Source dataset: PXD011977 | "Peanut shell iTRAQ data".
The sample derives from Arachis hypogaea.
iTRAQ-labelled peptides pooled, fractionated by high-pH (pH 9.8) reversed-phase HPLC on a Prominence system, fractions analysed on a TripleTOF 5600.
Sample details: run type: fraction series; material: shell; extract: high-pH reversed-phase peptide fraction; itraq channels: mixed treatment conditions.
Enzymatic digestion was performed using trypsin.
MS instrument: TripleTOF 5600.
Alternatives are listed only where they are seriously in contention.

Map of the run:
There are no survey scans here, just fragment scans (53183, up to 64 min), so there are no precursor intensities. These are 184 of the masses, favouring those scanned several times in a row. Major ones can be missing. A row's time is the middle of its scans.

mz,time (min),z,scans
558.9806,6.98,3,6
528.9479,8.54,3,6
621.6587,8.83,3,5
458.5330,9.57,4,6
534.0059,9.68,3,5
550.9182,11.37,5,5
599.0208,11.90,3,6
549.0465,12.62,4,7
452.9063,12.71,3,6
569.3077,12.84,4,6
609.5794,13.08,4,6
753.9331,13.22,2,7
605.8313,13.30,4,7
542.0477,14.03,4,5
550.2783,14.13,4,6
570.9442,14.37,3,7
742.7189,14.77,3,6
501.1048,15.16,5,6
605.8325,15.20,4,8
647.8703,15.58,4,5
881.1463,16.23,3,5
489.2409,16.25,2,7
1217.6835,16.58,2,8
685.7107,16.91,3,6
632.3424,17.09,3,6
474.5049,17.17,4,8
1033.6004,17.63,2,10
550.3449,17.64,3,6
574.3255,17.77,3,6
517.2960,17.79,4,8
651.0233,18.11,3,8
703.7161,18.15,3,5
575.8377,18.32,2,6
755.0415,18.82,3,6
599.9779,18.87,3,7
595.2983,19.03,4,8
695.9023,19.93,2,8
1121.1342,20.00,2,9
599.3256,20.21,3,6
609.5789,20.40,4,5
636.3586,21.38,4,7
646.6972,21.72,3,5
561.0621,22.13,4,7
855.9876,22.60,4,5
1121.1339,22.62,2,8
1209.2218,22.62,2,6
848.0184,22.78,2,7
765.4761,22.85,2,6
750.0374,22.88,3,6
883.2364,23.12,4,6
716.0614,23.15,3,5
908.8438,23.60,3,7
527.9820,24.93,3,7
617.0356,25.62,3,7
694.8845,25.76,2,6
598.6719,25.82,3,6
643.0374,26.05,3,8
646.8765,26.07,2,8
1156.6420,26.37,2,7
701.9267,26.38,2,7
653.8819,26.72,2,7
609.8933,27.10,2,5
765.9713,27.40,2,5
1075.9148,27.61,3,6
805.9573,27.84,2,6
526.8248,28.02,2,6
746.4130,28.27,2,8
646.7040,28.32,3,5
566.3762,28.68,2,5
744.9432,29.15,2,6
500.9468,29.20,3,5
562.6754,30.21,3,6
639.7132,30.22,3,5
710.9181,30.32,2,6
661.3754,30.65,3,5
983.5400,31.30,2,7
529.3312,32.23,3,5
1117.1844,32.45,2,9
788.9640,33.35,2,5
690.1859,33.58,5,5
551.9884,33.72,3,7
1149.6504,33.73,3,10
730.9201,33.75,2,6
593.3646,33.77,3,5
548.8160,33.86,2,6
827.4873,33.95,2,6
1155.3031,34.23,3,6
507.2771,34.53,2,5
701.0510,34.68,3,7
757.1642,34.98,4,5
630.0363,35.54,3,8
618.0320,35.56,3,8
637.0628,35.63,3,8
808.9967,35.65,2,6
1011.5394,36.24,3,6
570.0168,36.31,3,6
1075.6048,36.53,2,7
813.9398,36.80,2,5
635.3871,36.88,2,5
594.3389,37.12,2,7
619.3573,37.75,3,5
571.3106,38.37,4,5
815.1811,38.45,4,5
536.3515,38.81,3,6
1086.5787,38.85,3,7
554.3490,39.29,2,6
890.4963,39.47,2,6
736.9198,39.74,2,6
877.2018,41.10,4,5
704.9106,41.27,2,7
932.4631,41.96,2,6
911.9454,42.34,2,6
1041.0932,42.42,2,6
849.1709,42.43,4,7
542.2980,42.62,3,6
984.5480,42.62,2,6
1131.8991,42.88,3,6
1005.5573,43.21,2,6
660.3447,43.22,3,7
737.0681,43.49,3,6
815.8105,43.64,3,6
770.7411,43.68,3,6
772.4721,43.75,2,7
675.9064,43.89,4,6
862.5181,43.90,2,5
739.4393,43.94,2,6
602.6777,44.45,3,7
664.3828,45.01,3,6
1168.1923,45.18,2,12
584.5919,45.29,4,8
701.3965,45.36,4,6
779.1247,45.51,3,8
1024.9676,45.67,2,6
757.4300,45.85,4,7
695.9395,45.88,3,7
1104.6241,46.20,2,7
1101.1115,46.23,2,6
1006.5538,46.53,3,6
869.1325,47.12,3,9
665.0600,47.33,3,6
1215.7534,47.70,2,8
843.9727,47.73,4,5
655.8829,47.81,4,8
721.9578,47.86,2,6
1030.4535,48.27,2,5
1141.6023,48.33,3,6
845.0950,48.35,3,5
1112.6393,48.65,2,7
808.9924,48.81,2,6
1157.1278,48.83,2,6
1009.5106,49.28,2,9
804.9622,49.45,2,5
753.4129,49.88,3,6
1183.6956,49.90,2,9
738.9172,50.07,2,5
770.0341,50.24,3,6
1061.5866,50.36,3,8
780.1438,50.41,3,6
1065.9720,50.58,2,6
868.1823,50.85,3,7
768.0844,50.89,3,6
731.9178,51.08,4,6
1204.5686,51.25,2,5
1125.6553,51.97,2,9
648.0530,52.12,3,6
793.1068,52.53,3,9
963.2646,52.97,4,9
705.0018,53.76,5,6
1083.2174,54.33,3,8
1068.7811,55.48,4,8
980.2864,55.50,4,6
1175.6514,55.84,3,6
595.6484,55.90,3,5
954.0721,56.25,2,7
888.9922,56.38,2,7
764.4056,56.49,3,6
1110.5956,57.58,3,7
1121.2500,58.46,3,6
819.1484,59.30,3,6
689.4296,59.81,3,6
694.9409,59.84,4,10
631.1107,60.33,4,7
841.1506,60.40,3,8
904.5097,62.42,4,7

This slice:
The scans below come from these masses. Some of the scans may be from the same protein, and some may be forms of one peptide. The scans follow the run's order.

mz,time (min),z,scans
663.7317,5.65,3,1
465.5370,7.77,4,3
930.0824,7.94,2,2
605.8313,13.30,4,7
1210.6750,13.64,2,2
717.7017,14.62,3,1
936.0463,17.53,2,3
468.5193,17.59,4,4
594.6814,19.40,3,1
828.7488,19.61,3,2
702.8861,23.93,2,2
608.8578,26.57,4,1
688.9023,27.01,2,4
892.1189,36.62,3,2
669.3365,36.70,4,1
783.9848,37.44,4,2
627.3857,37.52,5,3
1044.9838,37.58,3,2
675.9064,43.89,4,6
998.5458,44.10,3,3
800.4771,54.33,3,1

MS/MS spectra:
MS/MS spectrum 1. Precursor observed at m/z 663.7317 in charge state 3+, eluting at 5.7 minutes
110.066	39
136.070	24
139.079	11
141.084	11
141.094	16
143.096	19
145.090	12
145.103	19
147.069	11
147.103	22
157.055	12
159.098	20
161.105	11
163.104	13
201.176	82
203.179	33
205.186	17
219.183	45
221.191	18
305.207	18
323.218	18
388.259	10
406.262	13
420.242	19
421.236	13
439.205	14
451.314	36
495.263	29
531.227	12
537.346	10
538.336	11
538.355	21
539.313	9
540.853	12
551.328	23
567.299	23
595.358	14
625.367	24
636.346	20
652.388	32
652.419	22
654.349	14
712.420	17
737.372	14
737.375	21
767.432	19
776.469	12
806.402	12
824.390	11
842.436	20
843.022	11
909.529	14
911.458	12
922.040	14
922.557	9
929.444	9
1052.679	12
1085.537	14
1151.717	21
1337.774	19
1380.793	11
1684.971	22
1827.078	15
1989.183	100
Best match: [iTRAQ8plex]-TK[iTRAQ8plex]LEAADGGSK[iTRAQ8plex] (confidence 0.99)
Source protein: Bet v I/Major latex protein domain-containing protein (Ahy_B04g070188, A0A444ZFF7)
Explained peaks:
ion	m/z
b1	406.262
y1	451.314
y2	538.355
b4^2	540.853
y9-H2O^2	567.299
y4	652.388
y5	767.432
b5	1151.717
b7	1337.774
precursor	1989.183

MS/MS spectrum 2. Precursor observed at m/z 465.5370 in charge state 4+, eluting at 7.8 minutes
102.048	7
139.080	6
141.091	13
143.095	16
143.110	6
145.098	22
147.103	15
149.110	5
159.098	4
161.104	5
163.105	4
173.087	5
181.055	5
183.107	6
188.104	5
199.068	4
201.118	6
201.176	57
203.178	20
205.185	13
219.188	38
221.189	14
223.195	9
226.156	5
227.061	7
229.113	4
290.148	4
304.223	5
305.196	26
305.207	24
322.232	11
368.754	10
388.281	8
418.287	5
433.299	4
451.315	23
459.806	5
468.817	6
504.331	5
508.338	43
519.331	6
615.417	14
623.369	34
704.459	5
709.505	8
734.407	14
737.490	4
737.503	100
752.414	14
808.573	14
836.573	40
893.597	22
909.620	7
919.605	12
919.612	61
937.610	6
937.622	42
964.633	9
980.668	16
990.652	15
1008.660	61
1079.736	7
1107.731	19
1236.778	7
Best match: [iTRAQ8plex]-K[iTRAQ8plex]VTAVEDGK[iTRAQ8plex] (confidence 0.99)
Source protein: Bet v I/Major latex protein domain-containing protein (Ahy_B04g070188, A0A444ZFF7)
Explained peaks:
ion	m/z
y1	451.315
y2	508.338
y3	623.369
a1	709.505
y4-H2O	734.407
b1	737.503
y4	752.414
a2	808.573
b2	836.573
a3	909.620
b3-H2O	919.612
b3	937.622
a4	980.668
b4-H2O	990.652
b4	1008.660
a5	1079.736
b5	1107.731
b6	1236.778

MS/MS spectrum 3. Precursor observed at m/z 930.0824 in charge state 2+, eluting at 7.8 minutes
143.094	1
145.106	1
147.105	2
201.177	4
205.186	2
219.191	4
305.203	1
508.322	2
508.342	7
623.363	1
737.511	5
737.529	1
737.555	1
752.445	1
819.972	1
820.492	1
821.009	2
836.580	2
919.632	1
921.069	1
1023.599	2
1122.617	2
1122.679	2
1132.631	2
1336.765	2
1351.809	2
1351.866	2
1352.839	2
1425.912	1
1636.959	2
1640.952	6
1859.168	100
Same neutral mass as scan 2, at another charge and at about the same time. Shared peaks include that scan's b1, b2, y2 and y3.
Best match: [iTRAQ8plex]-K[iTRAQ8plex]VTAVEDGK[iTRAQ8plex] (confidence 0.90)
Source protein: Bet v I/Major latex protein domain-containing protein (Ahy_B04g070188, A0A444ZFF7)
Explained peaks:
ion	m/z
y2	508.342
y3	623.363
b1	737.511
b2	836.580
b3-H2O	919.632
precursor-H2O^2	921.069
y8	1122.617
b7	1351.809

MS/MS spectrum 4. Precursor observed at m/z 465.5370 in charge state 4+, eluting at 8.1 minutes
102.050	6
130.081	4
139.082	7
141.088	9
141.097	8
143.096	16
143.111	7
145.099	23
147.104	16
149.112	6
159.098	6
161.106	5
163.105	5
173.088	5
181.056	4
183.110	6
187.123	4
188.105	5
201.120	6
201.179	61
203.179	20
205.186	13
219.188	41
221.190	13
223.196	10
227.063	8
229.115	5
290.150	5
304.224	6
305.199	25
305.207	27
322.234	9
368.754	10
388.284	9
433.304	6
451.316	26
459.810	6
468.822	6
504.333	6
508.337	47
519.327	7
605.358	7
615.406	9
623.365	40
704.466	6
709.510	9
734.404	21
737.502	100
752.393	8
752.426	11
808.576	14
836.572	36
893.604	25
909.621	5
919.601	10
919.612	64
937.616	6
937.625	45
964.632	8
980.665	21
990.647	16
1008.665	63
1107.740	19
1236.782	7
Same precursor as scan 2 and at about the same time. Recurring here: that scan's b2, b3, b4, b5, b6, y1, y2 and y3.
Best match: [iTRAQ8plex]-K[iTRAQ8plex]VTAVEDGK[iTRAQ8plex] (confidence 0.99)
Source protein: Bet v I/Major latex protein domain-containing protein (Ahy_B04g070188, A0A444ZFF7)
Explained peaks:
ion	m/z
VE internal	229.115
y1-H2O	433.304
y1	451.316
y2	508.337
y3-H2O	605.358
y3	623.365
a1	709.510
y4-H2O	734.404
b1	737.502
a2	808.576
b2	836.572
a3	909.621
b3-H2O	919.612
b3	937.625
a4	980.665
b4-H2O	990.647
b4	1008.665
b5	1107.740
b6	1236.782

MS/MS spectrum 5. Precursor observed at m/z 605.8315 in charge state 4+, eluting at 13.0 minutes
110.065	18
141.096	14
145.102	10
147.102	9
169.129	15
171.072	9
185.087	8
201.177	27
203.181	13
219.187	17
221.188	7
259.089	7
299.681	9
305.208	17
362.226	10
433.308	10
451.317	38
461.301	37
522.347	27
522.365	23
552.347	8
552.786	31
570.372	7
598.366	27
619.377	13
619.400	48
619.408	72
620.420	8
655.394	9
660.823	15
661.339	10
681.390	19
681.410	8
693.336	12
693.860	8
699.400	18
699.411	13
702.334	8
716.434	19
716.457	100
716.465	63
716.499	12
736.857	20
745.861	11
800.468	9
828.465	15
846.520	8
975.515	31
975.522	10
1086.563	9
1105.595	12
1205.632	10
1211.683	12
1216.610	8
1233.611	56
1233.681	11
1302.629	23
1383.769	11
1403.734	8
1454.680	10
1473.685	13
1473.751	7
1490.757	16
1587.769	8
Best match: [iTRAQ8plex]-GVHTFEEESTSPVPPAK[iTRAQ8plex] (confidence 0.99)
Source protein: Bet v I/Major latex protein domain-containing protein (Ahy_B04g070188, A0A444ZFF7)
Explained peaks:
ion	m/z
b3^2	299.681
a2	433.308
y1	451.317
b2	461.301
y2	522.347
b7^2	552.786
a3	570.372
b3	598.366
y3	619.408
b9^2	660.823
b4-H2O	681.390
b4	699.411
b10-H2O^2	702.334
y4	716.457
b11-H2O^2	745.861
b5-H2O	828.465
b6	975.522
b7-H2O	1086.563
b8	1233.611
b9-H2O	1302.629
b12-H2O	1587.769

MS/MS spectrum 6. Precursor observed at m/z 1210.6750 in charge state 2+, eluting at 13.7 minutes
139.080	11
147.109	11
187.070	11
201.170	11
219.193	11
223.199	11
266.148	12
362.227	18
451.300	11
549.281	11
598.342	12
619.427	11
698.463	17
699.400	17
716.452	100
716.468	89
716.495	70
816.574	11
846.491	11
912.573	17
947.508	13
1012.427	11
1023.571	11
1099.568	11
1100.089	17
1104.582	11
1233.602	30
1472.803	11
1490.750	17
The same neutral mass as scan 5, at another charge. Recurring here: scan 5's b4, b8 and y4.
Best match: [iTRAQ8plex]-GVHTFEEESTSPVPPAK[iTRAQ8plex] (confidence 0.90)
Source protein: Bet v I/Major latex protein domain-containing protein (Ahy_B04g070188, A0A444ZFF7)
Explained peaks:
ion	m/z
PPA internal	266.148
b1	362.227
b4	699.400
y4	716.468
b5	846.491
y6	912.573
b7	1104.582
b8	1233.602

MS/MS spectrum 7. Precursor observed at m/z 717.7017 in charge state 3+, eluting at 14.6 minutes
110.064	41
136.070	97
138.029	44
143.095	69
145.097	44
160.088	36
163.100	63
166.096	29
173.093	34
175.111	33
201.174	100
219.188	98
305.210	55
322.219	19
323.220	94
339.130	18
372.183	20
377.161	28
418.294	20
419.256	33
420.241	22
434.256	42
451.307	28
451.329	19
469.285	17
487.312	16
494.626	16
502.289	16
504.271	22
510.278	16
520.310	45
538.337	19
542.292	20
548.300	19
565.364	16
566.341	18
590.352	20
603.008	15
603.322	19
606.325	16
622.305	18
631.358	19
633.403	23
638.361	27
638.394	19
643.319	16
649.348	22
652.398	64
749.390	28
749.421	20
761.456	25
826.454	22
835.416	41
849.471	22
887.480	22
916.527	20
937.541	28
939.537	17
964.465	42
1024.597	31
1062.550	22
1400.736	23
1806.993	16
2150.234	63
Best match: [iTRAQ8plex]-ENTEGEYSGLEHQVVR (confidence 0.90)
Source protein: Isopropylmalate dehydrogenase-like domain-containing protein (Ahy_A07g036075, A0A445CF62)
Explained peaks:
ion	m/z
b1	434.256
y9-NH3^2	504.271
a2	520.310
b2	548.300
b3	649.348
b5	835.416
b6	964.465

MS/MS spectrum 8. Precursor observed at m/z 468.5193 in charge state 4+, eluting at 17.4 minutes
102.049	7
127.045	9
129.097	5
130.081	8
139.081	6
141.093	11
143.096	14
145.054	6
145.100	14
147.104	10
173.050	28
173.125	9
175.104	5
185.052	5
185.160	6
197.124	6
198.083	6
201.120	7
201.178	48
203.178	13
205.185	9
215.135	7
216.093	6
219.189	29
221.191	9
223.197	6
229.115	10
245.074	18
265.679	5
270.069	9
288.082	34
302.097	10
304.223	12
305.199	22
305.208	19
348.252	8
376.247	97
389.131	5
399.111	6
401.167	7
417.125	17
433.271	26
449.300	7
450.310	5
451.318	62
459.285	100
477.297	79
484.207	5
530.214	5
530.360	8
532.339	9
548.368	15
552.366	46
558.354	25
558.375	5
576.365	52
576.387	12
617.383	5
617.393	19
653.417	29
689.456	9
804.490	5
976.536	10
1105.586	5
Best match: [iTRAQ8plex]-ATVIDGDELTTK[iTRAQ8plex] (confidence 0.99)
Source protein: Bet v I/Major latex protein domain-containing protein (Ahy_B04g070188, A0A444ZFF7)
Explained peaks:
ion	m/z
DGD internal	288.082
GDE internal	302.097
a1	348.252
b1	376.247
IDGD internal	401.167
DGDE internal	417.125
a2	449.300
y1	451.318
b2-H2O	459.285
b2	477.297
a3	548.368
y2	552.366
b3-H2O	558.354
b3	576.365
y3	653.417
b4	689.456
b5	804.490
b7	976.536
b8	1105.586

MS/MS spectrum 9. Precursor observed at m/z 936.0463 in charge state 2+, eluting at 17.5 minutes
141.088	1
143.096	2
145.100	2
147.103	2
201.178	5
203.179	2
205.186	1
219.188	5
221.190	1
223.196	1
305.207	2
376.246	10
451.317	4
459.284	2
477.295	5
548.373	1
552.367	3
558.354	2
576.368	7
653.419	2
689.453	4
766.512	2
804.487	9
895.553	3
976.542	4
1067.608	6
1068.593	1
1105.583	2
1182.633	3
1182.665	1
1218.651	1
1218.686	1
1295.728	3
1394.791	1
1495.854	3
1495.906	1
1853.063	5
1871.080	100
The same neutral mass as scan 8, at another charge and at about the same time. Recurring here: scan 8's b3, b4, b5, b7, b8, y1, y2 and y3.
Best match: [iTRAQ8plex]-ATVIDGDELTTK[iTRAQ8plex] (confidence 0.99)
Source protein: Bet v I/Major latex protein domain-containing protein (Ahy_B04g070188, A0A444ZFF7)
Explained peaks:
ion	m/z
b1	376.246
y1	451.317
b2-H2O	459.284
b2	477.295
a3	548.373
y2	552.367
b3-H2O	558.354
b3	576.368
y3	653.419
b4	689.453
y4	766.512
b5	804.487
y5	895.553
b7	976.542
y7	1067.608
b8	1105.583
y8	1182.633
b9	1218.651
y9	1295.728
y10	1394.791
y11	1495.854
precursor	1871.080

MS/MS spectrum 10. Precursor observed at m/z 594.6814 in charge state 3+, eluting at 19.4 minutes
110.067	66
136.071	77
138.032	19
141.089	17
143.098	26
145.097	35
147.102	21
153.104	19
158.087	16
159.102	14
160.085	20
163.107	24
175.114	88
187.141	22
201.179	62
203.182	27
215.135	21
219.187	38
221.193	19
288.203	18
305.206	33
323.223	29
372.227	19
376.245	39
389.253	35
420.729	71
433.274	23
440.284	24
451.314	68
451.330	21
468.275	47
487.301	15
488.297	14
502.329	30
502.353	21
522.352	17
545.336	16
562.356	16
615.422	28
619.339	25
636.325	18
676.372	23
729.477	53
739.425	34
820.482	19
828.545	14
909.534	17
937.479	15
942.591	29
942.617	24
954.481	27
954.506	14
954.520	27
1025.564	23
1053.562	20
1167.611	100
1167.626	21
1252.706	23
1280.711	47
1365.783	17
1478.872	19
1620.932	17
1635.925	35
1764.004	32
Best match: [iTRAQ8plex]-TRYDNVNLITIR (confidence 0.99)
Source protein: Isopropylmalate dehydrogenase-like domain-containing protein (Ahy_A07g036075, A0A445CF62)
Explained peaks:
ion	m/z
y2	288.203
y3-NH3	372.227
y3	389.253
b4^2	420.729
y4	502.329
b2-NH3	545.336
b2	562.356
y5	615.422
y7	828.545
b5-NH3	937.479
y8	942.591
b5	954.506
b6	1053.562
b7	1167.611
a8	1252.706
b8	1280.711

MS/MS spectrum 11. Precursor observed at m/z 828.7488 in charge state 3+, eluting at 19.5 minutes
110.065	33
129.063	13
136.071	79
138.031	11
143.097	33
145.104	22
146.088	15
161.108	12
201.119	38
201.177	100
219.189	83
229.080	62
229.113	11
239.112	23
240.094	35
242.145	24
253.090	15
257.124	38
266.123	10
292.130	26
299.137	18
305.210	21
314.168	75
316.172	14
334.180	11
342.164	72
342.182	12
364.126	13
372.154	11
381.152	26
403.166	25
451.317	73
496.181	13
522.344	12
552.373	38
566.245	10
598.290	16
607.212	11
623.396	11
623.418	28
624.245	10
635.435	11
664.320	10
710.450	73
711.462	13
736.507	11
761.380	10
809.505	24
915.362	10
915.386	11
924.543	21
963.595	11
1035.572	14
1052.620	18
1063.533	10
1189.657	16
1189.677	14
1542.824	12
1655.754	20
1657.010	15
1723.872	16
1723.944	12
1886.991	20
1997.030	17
Best match: [Acetyl]-ADIQQYYQQDHQDVSATK[iTRAQ8plex] (confidence 0.99)
Source protein: Oleosin (Ahy_A01g001806, A0A445EPH4)
Explained peaks:
ion	m/z
b2	229.080
a3	314.168
b3	342.164
QQD internal	372.154
QDH internal	381.152
y1	451.317
DHQD internal	496.181
y2	552.373
b5	598.290
y3	623.396
y4	710.450
y5	809.505
y6	924.543
y7-NH3	1035.572
y15-NH3^2	1063.533
y8	1189.657
y12	1723.872

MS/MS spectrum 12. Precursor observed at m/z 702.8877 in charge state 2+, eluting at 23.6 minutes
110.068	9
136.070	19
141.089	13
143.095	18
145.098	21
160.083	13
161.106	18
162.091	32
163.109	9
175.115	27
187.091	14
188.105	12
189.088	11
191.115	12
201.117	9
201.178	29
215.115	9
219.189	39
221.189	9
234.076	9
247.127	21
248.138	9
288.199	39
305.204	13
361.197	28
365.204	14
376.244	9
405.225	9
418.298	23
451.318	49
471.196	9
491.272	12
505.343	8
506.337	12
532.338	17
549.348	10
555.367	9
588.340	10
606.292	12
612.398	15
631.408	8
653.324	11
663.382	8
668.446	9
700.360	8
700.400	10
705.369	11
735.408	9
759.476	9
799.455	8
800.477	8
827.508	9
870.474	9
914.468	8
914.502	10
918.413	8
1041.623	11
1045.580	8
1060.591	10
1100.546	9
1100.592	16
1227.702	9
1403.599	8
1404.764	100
Best match: [iTRAQ8plex]-ADDVPLEWR (confidence 0.90)
Source protein: sulfate adenylyltransferase (Ahy_B09g100174, A0A444XW34)
Explained peaks:
ion	m/z
y1	175.115
y2	361.197
b1	376.244
b2	491.272
b3	606.292
y5	700.360
b4	705.369
y6	799.455
y7	914.468

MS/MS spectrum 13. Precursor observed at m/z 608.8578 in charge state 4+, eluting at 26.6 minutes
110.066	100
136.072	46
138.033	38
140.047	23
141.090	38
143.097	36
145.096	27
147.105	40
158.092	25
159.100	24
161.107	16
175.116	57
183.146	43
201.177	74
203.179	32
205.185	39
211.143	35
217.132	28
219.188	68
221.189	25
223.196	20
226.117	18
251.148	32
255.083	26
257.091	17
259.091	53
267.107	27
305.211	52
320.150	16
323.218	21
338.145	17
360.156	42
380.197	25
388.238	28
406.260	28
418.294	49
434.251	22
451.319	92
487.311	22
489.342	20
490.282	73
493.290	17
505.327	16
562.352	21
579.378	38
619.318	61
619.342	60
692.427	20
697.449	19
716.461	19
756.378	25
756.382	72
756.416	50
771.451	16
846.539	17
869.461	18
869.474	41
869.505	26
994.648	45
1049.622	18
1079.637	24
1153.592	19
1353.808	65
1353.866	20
Best match: [iTRAQ8plex]-TVGK[iTRAQ8plex]PFDPLLHEAIMR (confidence 0.99)
Source protein: GrpE protein homolog (Ahy_B06g083845, A0A444YQR0)
Explained peaks:
ion	m/z
y1-NH3	158.092
y1	175.116
whole tag	305.211
HEA internal	338.145
PFD internal	360.156
b1	406.260
b2-H2O	487.311
y4	490.282
b2	505.327
b3	562.352
y5	619.318
y6	756.382
y7	869.461
b4	994.648
b7	1353.808

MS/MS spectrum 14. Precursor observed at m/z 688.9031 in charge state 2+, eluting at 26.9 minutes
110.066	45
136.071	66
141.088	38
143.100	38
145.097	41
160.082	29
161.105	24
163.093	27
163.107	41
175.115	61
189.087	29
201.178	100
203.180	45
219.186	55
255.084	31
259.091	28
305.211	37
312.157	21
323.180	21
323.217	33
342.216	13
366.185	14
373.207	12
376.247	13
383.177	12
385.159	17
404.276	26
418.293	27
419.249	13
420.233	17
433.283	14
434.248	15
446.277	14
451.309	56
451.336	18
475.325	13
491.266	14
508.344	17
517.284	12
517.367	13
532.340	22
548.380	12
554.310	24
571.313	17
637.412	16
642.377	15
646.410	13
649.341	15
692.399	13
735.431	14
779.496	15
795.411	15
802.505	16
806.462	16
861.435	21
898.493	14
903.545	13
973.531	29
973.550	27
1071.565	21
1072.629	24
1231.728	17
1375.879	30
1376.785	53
Best match: [iTRAQ8plex]-VLSMAPGLER (confidence 0.90)
Source protein: sulfate adenylyltransferase (Ahy_B09g100174, A0A444XW34)
Explained peaks:
ion	m/z
y1	175.115
whole tag	305.211
b1	404.276
b2	517.367
y5	571.313
b4	735.431
b5	806.462
b6	903.545
y9	973.531

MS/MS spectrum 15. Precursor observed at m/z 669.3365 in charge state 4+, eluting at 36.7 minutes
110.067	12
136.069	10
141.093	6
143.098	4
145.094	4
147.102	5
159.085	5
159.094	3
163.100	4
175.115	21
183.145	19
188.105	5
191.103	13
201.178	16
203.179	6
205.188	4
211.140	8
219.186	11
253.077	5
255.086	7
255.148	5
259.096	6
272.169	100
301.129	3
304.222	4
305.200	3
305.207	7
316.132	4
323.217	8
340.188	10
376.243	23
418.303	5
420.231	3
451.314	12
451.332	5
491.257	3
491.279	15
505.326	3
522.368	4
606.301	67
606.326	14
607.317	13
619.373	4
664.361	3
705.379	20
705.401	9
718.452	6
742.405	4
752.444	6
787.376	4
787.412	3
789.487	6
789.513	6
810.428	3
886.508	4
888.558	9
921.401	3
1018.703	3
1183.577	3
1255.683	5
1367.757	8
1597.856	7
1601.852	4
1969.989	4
Best match: [iTRAQ8plex]-ADDVPIEWEEHYVGTEIDPR (confidence 0.90)
Source protein: Isopropylmalate dehydrogenase-like domain-containing protein (Ahy_A07g036075, A0A445CF62)
Explained peaks:
ion	m/z
Imm-W	159.094
y2-NH3	255.148
y2	272.169
PIE internal	340.188
b1	376.243
b2	491.279
b3	606.301
b4	705.379

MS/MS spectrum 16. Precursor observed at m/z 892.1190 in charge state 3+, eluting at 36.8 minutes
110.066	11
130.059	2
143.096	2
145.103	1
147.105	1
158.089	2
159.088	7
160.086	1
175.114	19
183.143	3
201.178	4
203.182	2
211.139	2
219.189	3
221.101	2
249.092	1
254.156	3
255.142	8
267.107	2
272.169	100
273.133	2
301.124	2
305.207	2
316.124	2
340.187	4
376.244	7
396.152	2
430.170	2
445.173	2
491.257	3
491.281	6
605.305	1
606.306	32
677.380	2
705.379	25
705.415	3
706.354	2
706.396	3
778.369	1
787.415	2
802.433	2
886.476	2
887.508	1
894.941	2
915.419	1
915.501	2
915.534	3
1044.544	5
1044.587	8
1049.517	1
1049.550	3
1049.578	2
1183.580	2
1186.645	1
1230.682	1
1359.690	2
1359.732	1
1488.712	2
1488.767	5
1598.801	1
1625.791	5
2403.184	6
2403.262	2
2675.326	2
Same neutral mass as scan 15, at another charge and at about the same time. Recurring here: that scan's b1, b2, b3, b4 and y2.
Best match: [iTRAQ8plex]-ADDVPIEWEEHYVGTEIDPR (confidence 0.99)
Source protein: Isopropylmalate dehydrogenase-like domain-containing protein (Ahy_A07g036075, A0A445CF62)
Explained peaks:
ion	m/z
y2-NH3	255.142
y2	272.169
PIE internal	340.187
b1	376.244
EEH internal	396.152
EWE internal	445.173
b2	491.281
b3	606.306
a4	677.380
b4	705.379
b5	802.433
y8	886.476
b6	915.501
b7	1044.544
y9	1049.517
b9	1359.690
b10	1488.712
b11	1625.791

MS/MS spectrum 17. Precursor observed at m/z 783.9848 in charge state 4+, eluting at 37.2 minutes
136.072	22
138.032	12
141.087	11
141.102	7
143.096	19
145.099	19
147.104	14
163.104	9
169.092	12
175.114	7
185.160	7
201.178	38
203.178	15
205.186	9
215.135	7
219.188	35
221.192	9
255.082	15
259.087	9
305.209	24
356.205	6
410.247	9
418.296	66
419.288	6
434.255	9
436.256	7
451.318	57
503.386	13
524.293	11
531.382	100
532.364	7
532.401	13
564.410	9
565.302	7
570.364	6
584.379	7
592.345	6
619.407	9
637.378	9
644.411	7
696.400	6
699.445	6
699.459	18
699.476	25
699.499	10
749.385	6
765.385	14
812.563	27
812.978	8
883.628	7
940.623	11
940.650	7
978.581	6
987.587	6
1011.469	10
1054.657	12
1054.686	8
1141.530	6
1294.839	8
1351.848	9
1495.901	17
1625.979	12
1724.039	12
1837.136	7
Best match: [iTRAQ8plex]-LIPAIQNIEIVEGSGGPGTVK[iTRAQ8plex]K[iTRAQ8plex] (confidence 0.99)
Source protein: Bet v I/Major latex protein domain-containing protein (Ahy_B04g070188, A0A444ZFF7)
Explained peaks:
ion	m/z
b1	418.296
y1	451.318
a2	503.386
b2	531.382
y6^2	619.407
b4	699.476
b5	812.563
y11^2	812.978
y2	883.628
b6	940.623
b7	1054.657
y7	1294.839
y8	1351.848
y10	1495.901
y12	1724.039
y13	1837.136

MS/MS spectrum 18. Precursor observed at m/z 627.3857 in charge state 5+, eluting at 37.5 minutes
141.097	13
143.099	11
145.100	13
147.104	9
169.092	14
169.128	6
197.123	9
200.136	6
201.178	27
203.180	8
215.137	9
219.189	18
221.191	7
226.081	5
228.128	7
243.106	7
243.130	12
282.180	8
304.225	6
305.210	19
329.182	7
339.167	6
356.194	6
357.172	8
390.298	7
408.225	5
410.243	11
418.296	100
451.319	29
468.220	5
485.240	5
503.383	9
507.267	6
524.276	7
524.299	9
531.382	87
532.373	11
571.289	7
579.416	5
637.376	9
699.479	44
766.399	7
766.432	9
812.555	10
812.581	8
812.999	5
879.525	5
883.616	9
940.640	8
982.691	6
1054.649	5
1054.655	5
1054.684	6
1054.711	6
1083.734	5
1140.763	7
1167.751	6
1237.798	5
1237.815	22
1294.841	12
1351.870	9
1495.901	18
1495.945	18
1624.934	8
Same neutral mass as scan 17, at another charge and at about the same time. Recurring here: that scan's b4, b5, b7, y1, y2, y7, y8 and y10.
Best match: [iTRAQ8plex]-LIPAIQNIEIVEGSGGPGTVK[iTRAQ8plex]K[iTRAQ8plex] (confidence 0.99)
Source protein: Bet v I/Major latex protein domain-containing protein (Ahy_B04g070188, A0A444ZFF7)
Explained peaks:
ion	m/z
IPA internal	282.180
IQN internal	356.194
a1	390.298
PAIQ internal	410.243
b1	418.296
y1	451.319
QNIE internal	485.240
a2	503.383
b2	531.382
VK[iTRAQ8plex] internal	532.373
b4	699.479
b5	812.555
y2	883.616
y3	982.691
b7	1054.655
y4	1083.734
y5	1140.763
b8	1167.751
y6	1237.815
y7	1294.841
y8	1351.870
y10	1495.901
y11	1624.934

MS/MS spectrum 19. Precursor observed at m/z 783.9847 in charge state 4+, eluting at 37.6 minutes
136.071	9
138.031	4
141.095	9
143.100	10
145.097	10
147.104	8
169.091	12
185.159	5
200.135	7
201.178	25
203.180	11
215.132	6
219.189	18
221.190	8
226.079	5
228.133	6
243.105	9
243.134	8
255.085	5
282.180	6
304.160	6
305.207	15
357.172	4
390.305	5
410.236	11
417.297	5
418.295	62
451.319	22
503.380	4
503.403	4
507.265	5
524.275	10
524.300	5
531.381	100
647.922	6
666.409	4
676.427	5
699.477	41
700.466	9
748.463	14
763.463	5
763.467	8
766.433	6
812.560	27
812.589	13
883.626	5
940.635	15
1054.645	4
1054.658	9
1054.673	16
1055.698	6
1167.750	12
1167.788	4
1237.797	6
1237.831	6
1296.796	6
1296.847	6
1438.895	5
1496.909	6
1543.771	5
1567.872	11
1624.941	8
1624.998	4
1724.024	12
The same precursor as scan 17 and at about the same time. The peaks in common include scan 17's b1, b2, b4, b5, b7, y1, y2 and y12.
Best match: [iTRAQ8plex]-LIPAIQNIEIVEGSGGPGTVK[iTRAQ8plex]K[iTRAQ8plex] (confidence 0.99)
Source protein: Bet v I/Major latex protein domain-containing protein (Ahy_B04g070188, A0A444ZFF7)
Explained peaks:
ion	m/z
IE internal	243.134
a1	390.305
b1	418.295
y1	451.319
a2	503.380
b2	531.381
y7^2	647.922
y8^2	676.427
b4	699.477
y10^2	748.463
b5	812.560
y2	883.626
b7	1054.658
b8	1167.750
y6	1237.797
b9	1296.796
y9	1438.895
y11	1624.941
y12	1724.024

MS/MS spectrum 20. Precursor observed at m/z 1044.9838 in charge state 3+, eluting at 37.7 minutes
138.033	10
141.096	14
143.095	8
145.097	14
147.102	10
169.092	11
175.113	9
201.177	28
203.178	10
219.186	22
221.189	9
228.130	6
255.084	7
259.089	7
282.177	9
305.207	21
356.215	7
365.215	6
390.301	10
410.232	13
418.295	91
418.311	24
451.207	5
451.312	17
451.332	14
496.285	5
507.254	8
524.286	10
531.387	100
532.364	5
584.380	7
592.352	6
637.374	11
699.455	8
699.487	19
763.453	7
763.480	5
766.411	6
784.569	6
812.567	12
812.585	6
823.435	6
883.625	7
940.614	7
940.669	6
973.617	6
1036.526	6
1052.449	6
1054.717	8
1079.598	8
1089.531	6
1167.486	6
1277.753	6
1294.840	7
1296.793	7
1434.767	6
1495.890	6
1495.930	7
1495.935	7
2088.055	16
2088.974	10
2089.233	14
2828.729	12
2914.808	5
Same neutral mass as scan 17, at another charge. The peaks in common include that scan's b2, b4, b5, b6, y1, y2, y7 and y10.
Best match: [iTRAQ8plex]-LIPAIQNIEIVEGSGGPGTVK[iTRAQ8plex]K[iTRAQ8plex] (confidence 0.90)
Source protein: Bet v I/Major latex protein domain-containing protein (Ahy_B04g070188, A0A444ZFF7)
Explained peaks:
ion	m/z
a1	390.301
b1	418.295
y1	451.312
PAIQN internal	524.286
b2	531.387
PAIQNI internal	637.374
b4	699.487
a5	784.569
b5	812.567
y2	883.625
b6	940.614
y7	1294.840
b9	1296.793
y10	1495.890

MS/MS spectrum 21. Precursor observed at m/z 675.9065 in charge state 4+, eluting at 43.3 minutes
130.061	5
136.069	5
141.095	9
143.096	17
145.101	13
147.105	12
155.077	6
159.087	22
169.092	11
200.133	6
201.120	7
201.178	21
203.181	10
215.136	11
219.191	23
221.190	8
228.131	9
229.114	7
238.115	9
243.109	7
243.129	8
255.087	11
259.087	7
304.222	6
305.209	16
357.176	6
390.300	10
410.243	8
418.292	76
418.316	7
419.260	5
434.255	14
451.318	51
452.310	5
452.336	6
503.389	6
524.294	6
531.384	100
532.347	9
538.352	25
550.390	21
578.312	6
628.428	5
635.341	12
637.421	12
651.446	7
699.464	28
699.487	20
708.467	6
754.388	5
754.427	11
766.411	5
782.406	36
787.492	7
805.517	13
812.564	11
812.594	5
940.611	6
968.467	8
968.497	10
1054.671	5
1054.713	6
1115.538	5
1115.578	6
Against scan 18, this peptide measures about 432.30 Da lighter. The peaks in common include scan 18's b1, b2, b4, b5, b7 and y1. Shifted by that mass: that scan's y3 to 550.390 (y2 here), y4 to 651.446 (y3 here), y5 to 708.467 (y4 here), y6 to 805.517 (y5 here).
Best match: [iTRAQ8plex]-LIPAIQNIEIVEGSGGPGTVK[iTRAQ8plex] (confidence 0.90); [iTRAQ8plex]-LIPAIQSIEIVEGNGGPGTVK[iTRAQ8plex] (confidence 0.10)
More than one sequence is compatible with the scan.
Source protein: Bet v I/Major latex protein domain-containing protein (Ahy_B04g070188, A0A444ZFF7)
Explained peaks for the leading candidate:
ion	m/z
QN internal	243.109
a1	390.300
PAIQ internal	410.243
b1	418.292
y1	451.318
a2	503.389
b2	531.384
y2	550.390
b3	628.428
y3	651.446
b4	699.464
y4	708.467
y5-H2O	787.492
y5	805.517
b5	812.564
b6	940.611
b7	1054.671

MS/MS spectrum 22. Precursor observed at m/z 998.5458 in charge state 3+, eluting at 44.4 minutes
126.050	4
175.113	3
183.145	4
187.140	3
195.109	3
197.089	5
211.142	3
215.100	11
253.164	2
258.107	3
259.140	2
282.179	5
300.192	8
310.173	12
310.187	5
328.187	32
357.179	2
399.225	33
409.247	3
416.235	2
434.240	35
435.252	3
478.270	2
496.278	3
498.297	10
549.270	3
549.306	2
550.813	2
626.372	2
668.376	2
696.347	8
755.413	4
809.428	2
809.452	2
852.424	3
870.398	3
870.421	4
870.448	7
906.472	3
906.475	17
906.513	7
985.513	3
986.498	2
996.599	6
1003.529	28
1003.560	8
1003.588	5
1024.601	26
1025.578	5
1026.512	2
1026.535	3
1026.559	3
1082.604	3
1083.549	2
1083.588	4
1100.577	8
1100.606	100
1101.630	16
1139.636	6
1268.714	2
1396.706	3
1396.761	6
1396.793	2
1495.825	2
Best match: [Acetyl]-ATIAVQEIRPPTLSATSDPPPIFDGTTR (confidence 0.90)
Source protein: glutathione transferase (Ahy_B06g082149, A0A444YMV2)
Explained peaks:
ion	m/z
b2-H2O	197.089
b2	215.100
y2-NH3	259.140
a3	300.192
b3-H2O	310.173
b3	328.187
VQE internal	357.179
b4	399.225
PPTL internal	409.247
y4-H2O	416.235
y4	434.240
PPTLS internal	496.278
b5	498.297
y5	549.270
y6	696.347
b7	755.413
y7	809.428
y8	906.472
y19^2	985.513
y9-NH3	986.498
a9	996.599
y9	1003.529
b9	1024.601
y10-NH3	1083.549
y10	1100.577

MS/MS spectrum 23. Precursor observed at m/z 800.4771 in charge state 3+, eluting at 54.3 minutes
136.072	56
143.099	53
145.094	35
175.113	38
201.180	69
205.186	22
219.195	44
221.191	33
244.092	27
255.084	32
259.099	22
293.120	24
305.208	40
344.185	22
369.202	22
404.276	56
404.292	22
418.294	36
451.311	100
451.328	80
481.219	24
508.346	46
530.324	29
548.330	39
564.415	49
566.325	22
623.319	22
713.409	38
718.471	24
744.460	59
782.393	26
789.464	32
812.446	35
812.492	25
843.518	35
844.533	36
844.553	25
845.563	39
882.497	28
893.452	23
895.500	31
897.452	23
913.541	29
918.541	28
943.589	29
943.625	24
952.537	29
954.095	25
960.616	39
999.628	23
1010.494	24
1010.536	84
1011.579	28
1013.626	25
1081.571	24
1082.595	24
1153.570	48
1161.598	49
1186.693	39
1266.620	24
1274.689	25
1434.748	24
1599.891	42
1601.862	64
Best match: [iTRAQ8plex]-VATDNINELLVSFDLK[iTRAQ8plex] (confidence 0.60); anything else (confidence 0.40)
Source protein: Uncharacterized protein (Ahy_A05g022064, A0A445CZI0), if the peptide is right
Explained peaks:
ion	m/z
b1	404.276
y1	451.311
y11-NH3^2	789.464
y5-H2O	895.500
y5	913.541
b8	1161.598
b9	1274.689

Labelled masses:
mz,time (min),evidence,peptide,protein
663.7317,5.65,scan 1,[iTRAQ8plex]-TK[iTRAQ8plex]LEAADGGSK[iTRAQ8plex],Bet v I/Major latex protein domain-containing protein (A0A444ZFF7)
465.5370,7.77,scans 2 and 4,[iTRAQ8plex]-K[iTRAQ8plex]VTAVEDGK[iTRAQ8plex],Bet v I/Major latex protein domain-containing protein (A0A444ZFF7)
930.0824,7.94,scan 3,[iTRAQ8plex]-K[iTRAQ8plex]VTAVEDGK[iTRAQ8plex],Bet v I/Major latex protein domain-containing protein (A0A444ZFF7)
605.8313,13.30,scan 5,[iTRAQ8plex]-GVHTFEEESTSPVPPAK[iTRAQ8plex],Bet v I/Major latex protein domain-containing protein (A0A444ZFF7)
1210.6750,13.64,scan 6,[iTRAQ8plex]-GVHTFEEESTSPVPPAK[iTRAQ8plex],Bet v I/Major latex protein domain-containing protein (A0A444ZFF7)
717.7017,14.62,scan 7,[iTRAQ8plex]-ENTEGEYSGLEHQVVR,Isopropylmalate dehydrogenase-like domain-containing protein (A0A445CF62)
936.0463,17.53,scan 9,[iTRAQ8plex]-ATVIDGDELTTK[iTRAQ8plex],Bet v I/Major latex protein domain-containing protein (A0A444ZFF7)
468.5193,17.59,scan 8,[iTRAQ8plex]-ATVIDGDELTTK[iTRAQ8plex],Bet v I/Major latex protein domain-containing protein (A0A444ZFF7)
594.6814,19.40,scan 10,[iTRAQ8plex]-TRYDNVNLITIR,Isopropylmalate dehydrogenase-like domain-containing protein (A0A445CF62)
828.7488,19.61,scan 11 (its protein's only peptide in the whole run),[Acetyl]-ADIQQYYQQDHQDVSATK[iTRAQ8plex],Oleosin (A0A445EPH4) (rests on one peptide)
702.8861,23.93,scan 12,[iTRAQ8plex]-ADDVPLEWR,sulfate adenylyltransferase (A0A444XW34)
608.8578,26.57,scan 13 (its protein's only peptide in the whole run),[iTRAQ8plex]-TVGK[iTRAQ8plex]PFDPLLHEAIMR,GrpE protein homolog (A0A444YQR0) (rests on one peptide)
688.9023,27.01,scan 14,[iTRAQ8plex]-VLSMAPGLER,sulfate adenylyltransferase (A0A444XW34)
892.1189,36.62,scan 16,[iTRAQ8plex]-ADDVPIEWEEHYVGTEIDPR,Isopropylmalate dehydrogenase-like domain-containing protein (A0A445CF62)
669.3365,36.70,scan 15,[iTRAQ8plex]-ADDVPIEWEEHYVGTEIDPR,Isopropylmalate dehydrogenase-like domain-containing protein (A0A445CF62)
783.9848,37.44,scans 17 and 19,[iTRAQ8plex]-LIPAIQNIEIVEGSGGPGTVK[iTRAQ8plex]K[iTRAQ8plex],Bet v I/Major latex protein domain-containing protein (A0A444ZFF7)
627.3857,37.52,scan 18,[iTRAQ8plex]-LIPAIQNIEIVEGSGGPGTVK[iTRAQ8plex]K[iTRAQ8plex],Bet v I/Major latex protein domain-containing protein (A0A444ZFF7)
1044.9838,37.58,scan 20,[iTRAQ8plex]-LIPAIQNIEIVEGSGGPGTVK[iTRAQ8plex]K[iTRAQ8plex],Bet v I/Major latex protein domain-containing protein (A0A444ZFF7)
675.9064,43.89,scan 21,[iTRAQ8plex]-LIPAIQNIEIVEGSGGPGTVK[iTRAQ8plex],Bet v I/Major latex protein domain-containing protein (A0A444ZFF7)
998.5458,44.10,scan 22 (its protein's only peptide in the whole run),[Acetyl]-ATIAVQEIRPPTLSATSDPPPIFDGTTR,glutathione transferase (A0A444YMV2) (rests on one peptide)
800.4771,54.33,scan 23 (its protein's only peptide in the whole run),[iTRAQ8plex]-VATDNINELLVSFDLK[iTRAQ8plex] (uncertain),"Uncharacterized protein (A0A445CZI0), if the peptide is right (rests on one peptide)"

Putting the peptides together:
- Scans 1, 2, 3, 4, 5, 6, 8, 9, 17, 18, 19, 20 and 21: 6 peptides of Bet v I/Major latex protein domain-containing protein (Ahy_B04g070188, A0A444ZFF7). These scans cover residues 2-18, 22-63 and 102-112 of its 153 residues.
- Scans 7, 10, 15 and 16: 3 peptides of Isopropylmalate dehydrogenase-like domain-containing protein (Ahy_A07g036075, A0A445CF62). These scans cover residues 52-71 and 131-158 of its 358 residues.
- Scans 12 and 14: 2 peptides of sulfate adenylyltransferase (Ahy_B09g100174, A0A444XW34). These scans cover residues 290-298 and 375-384 of its 465 residues.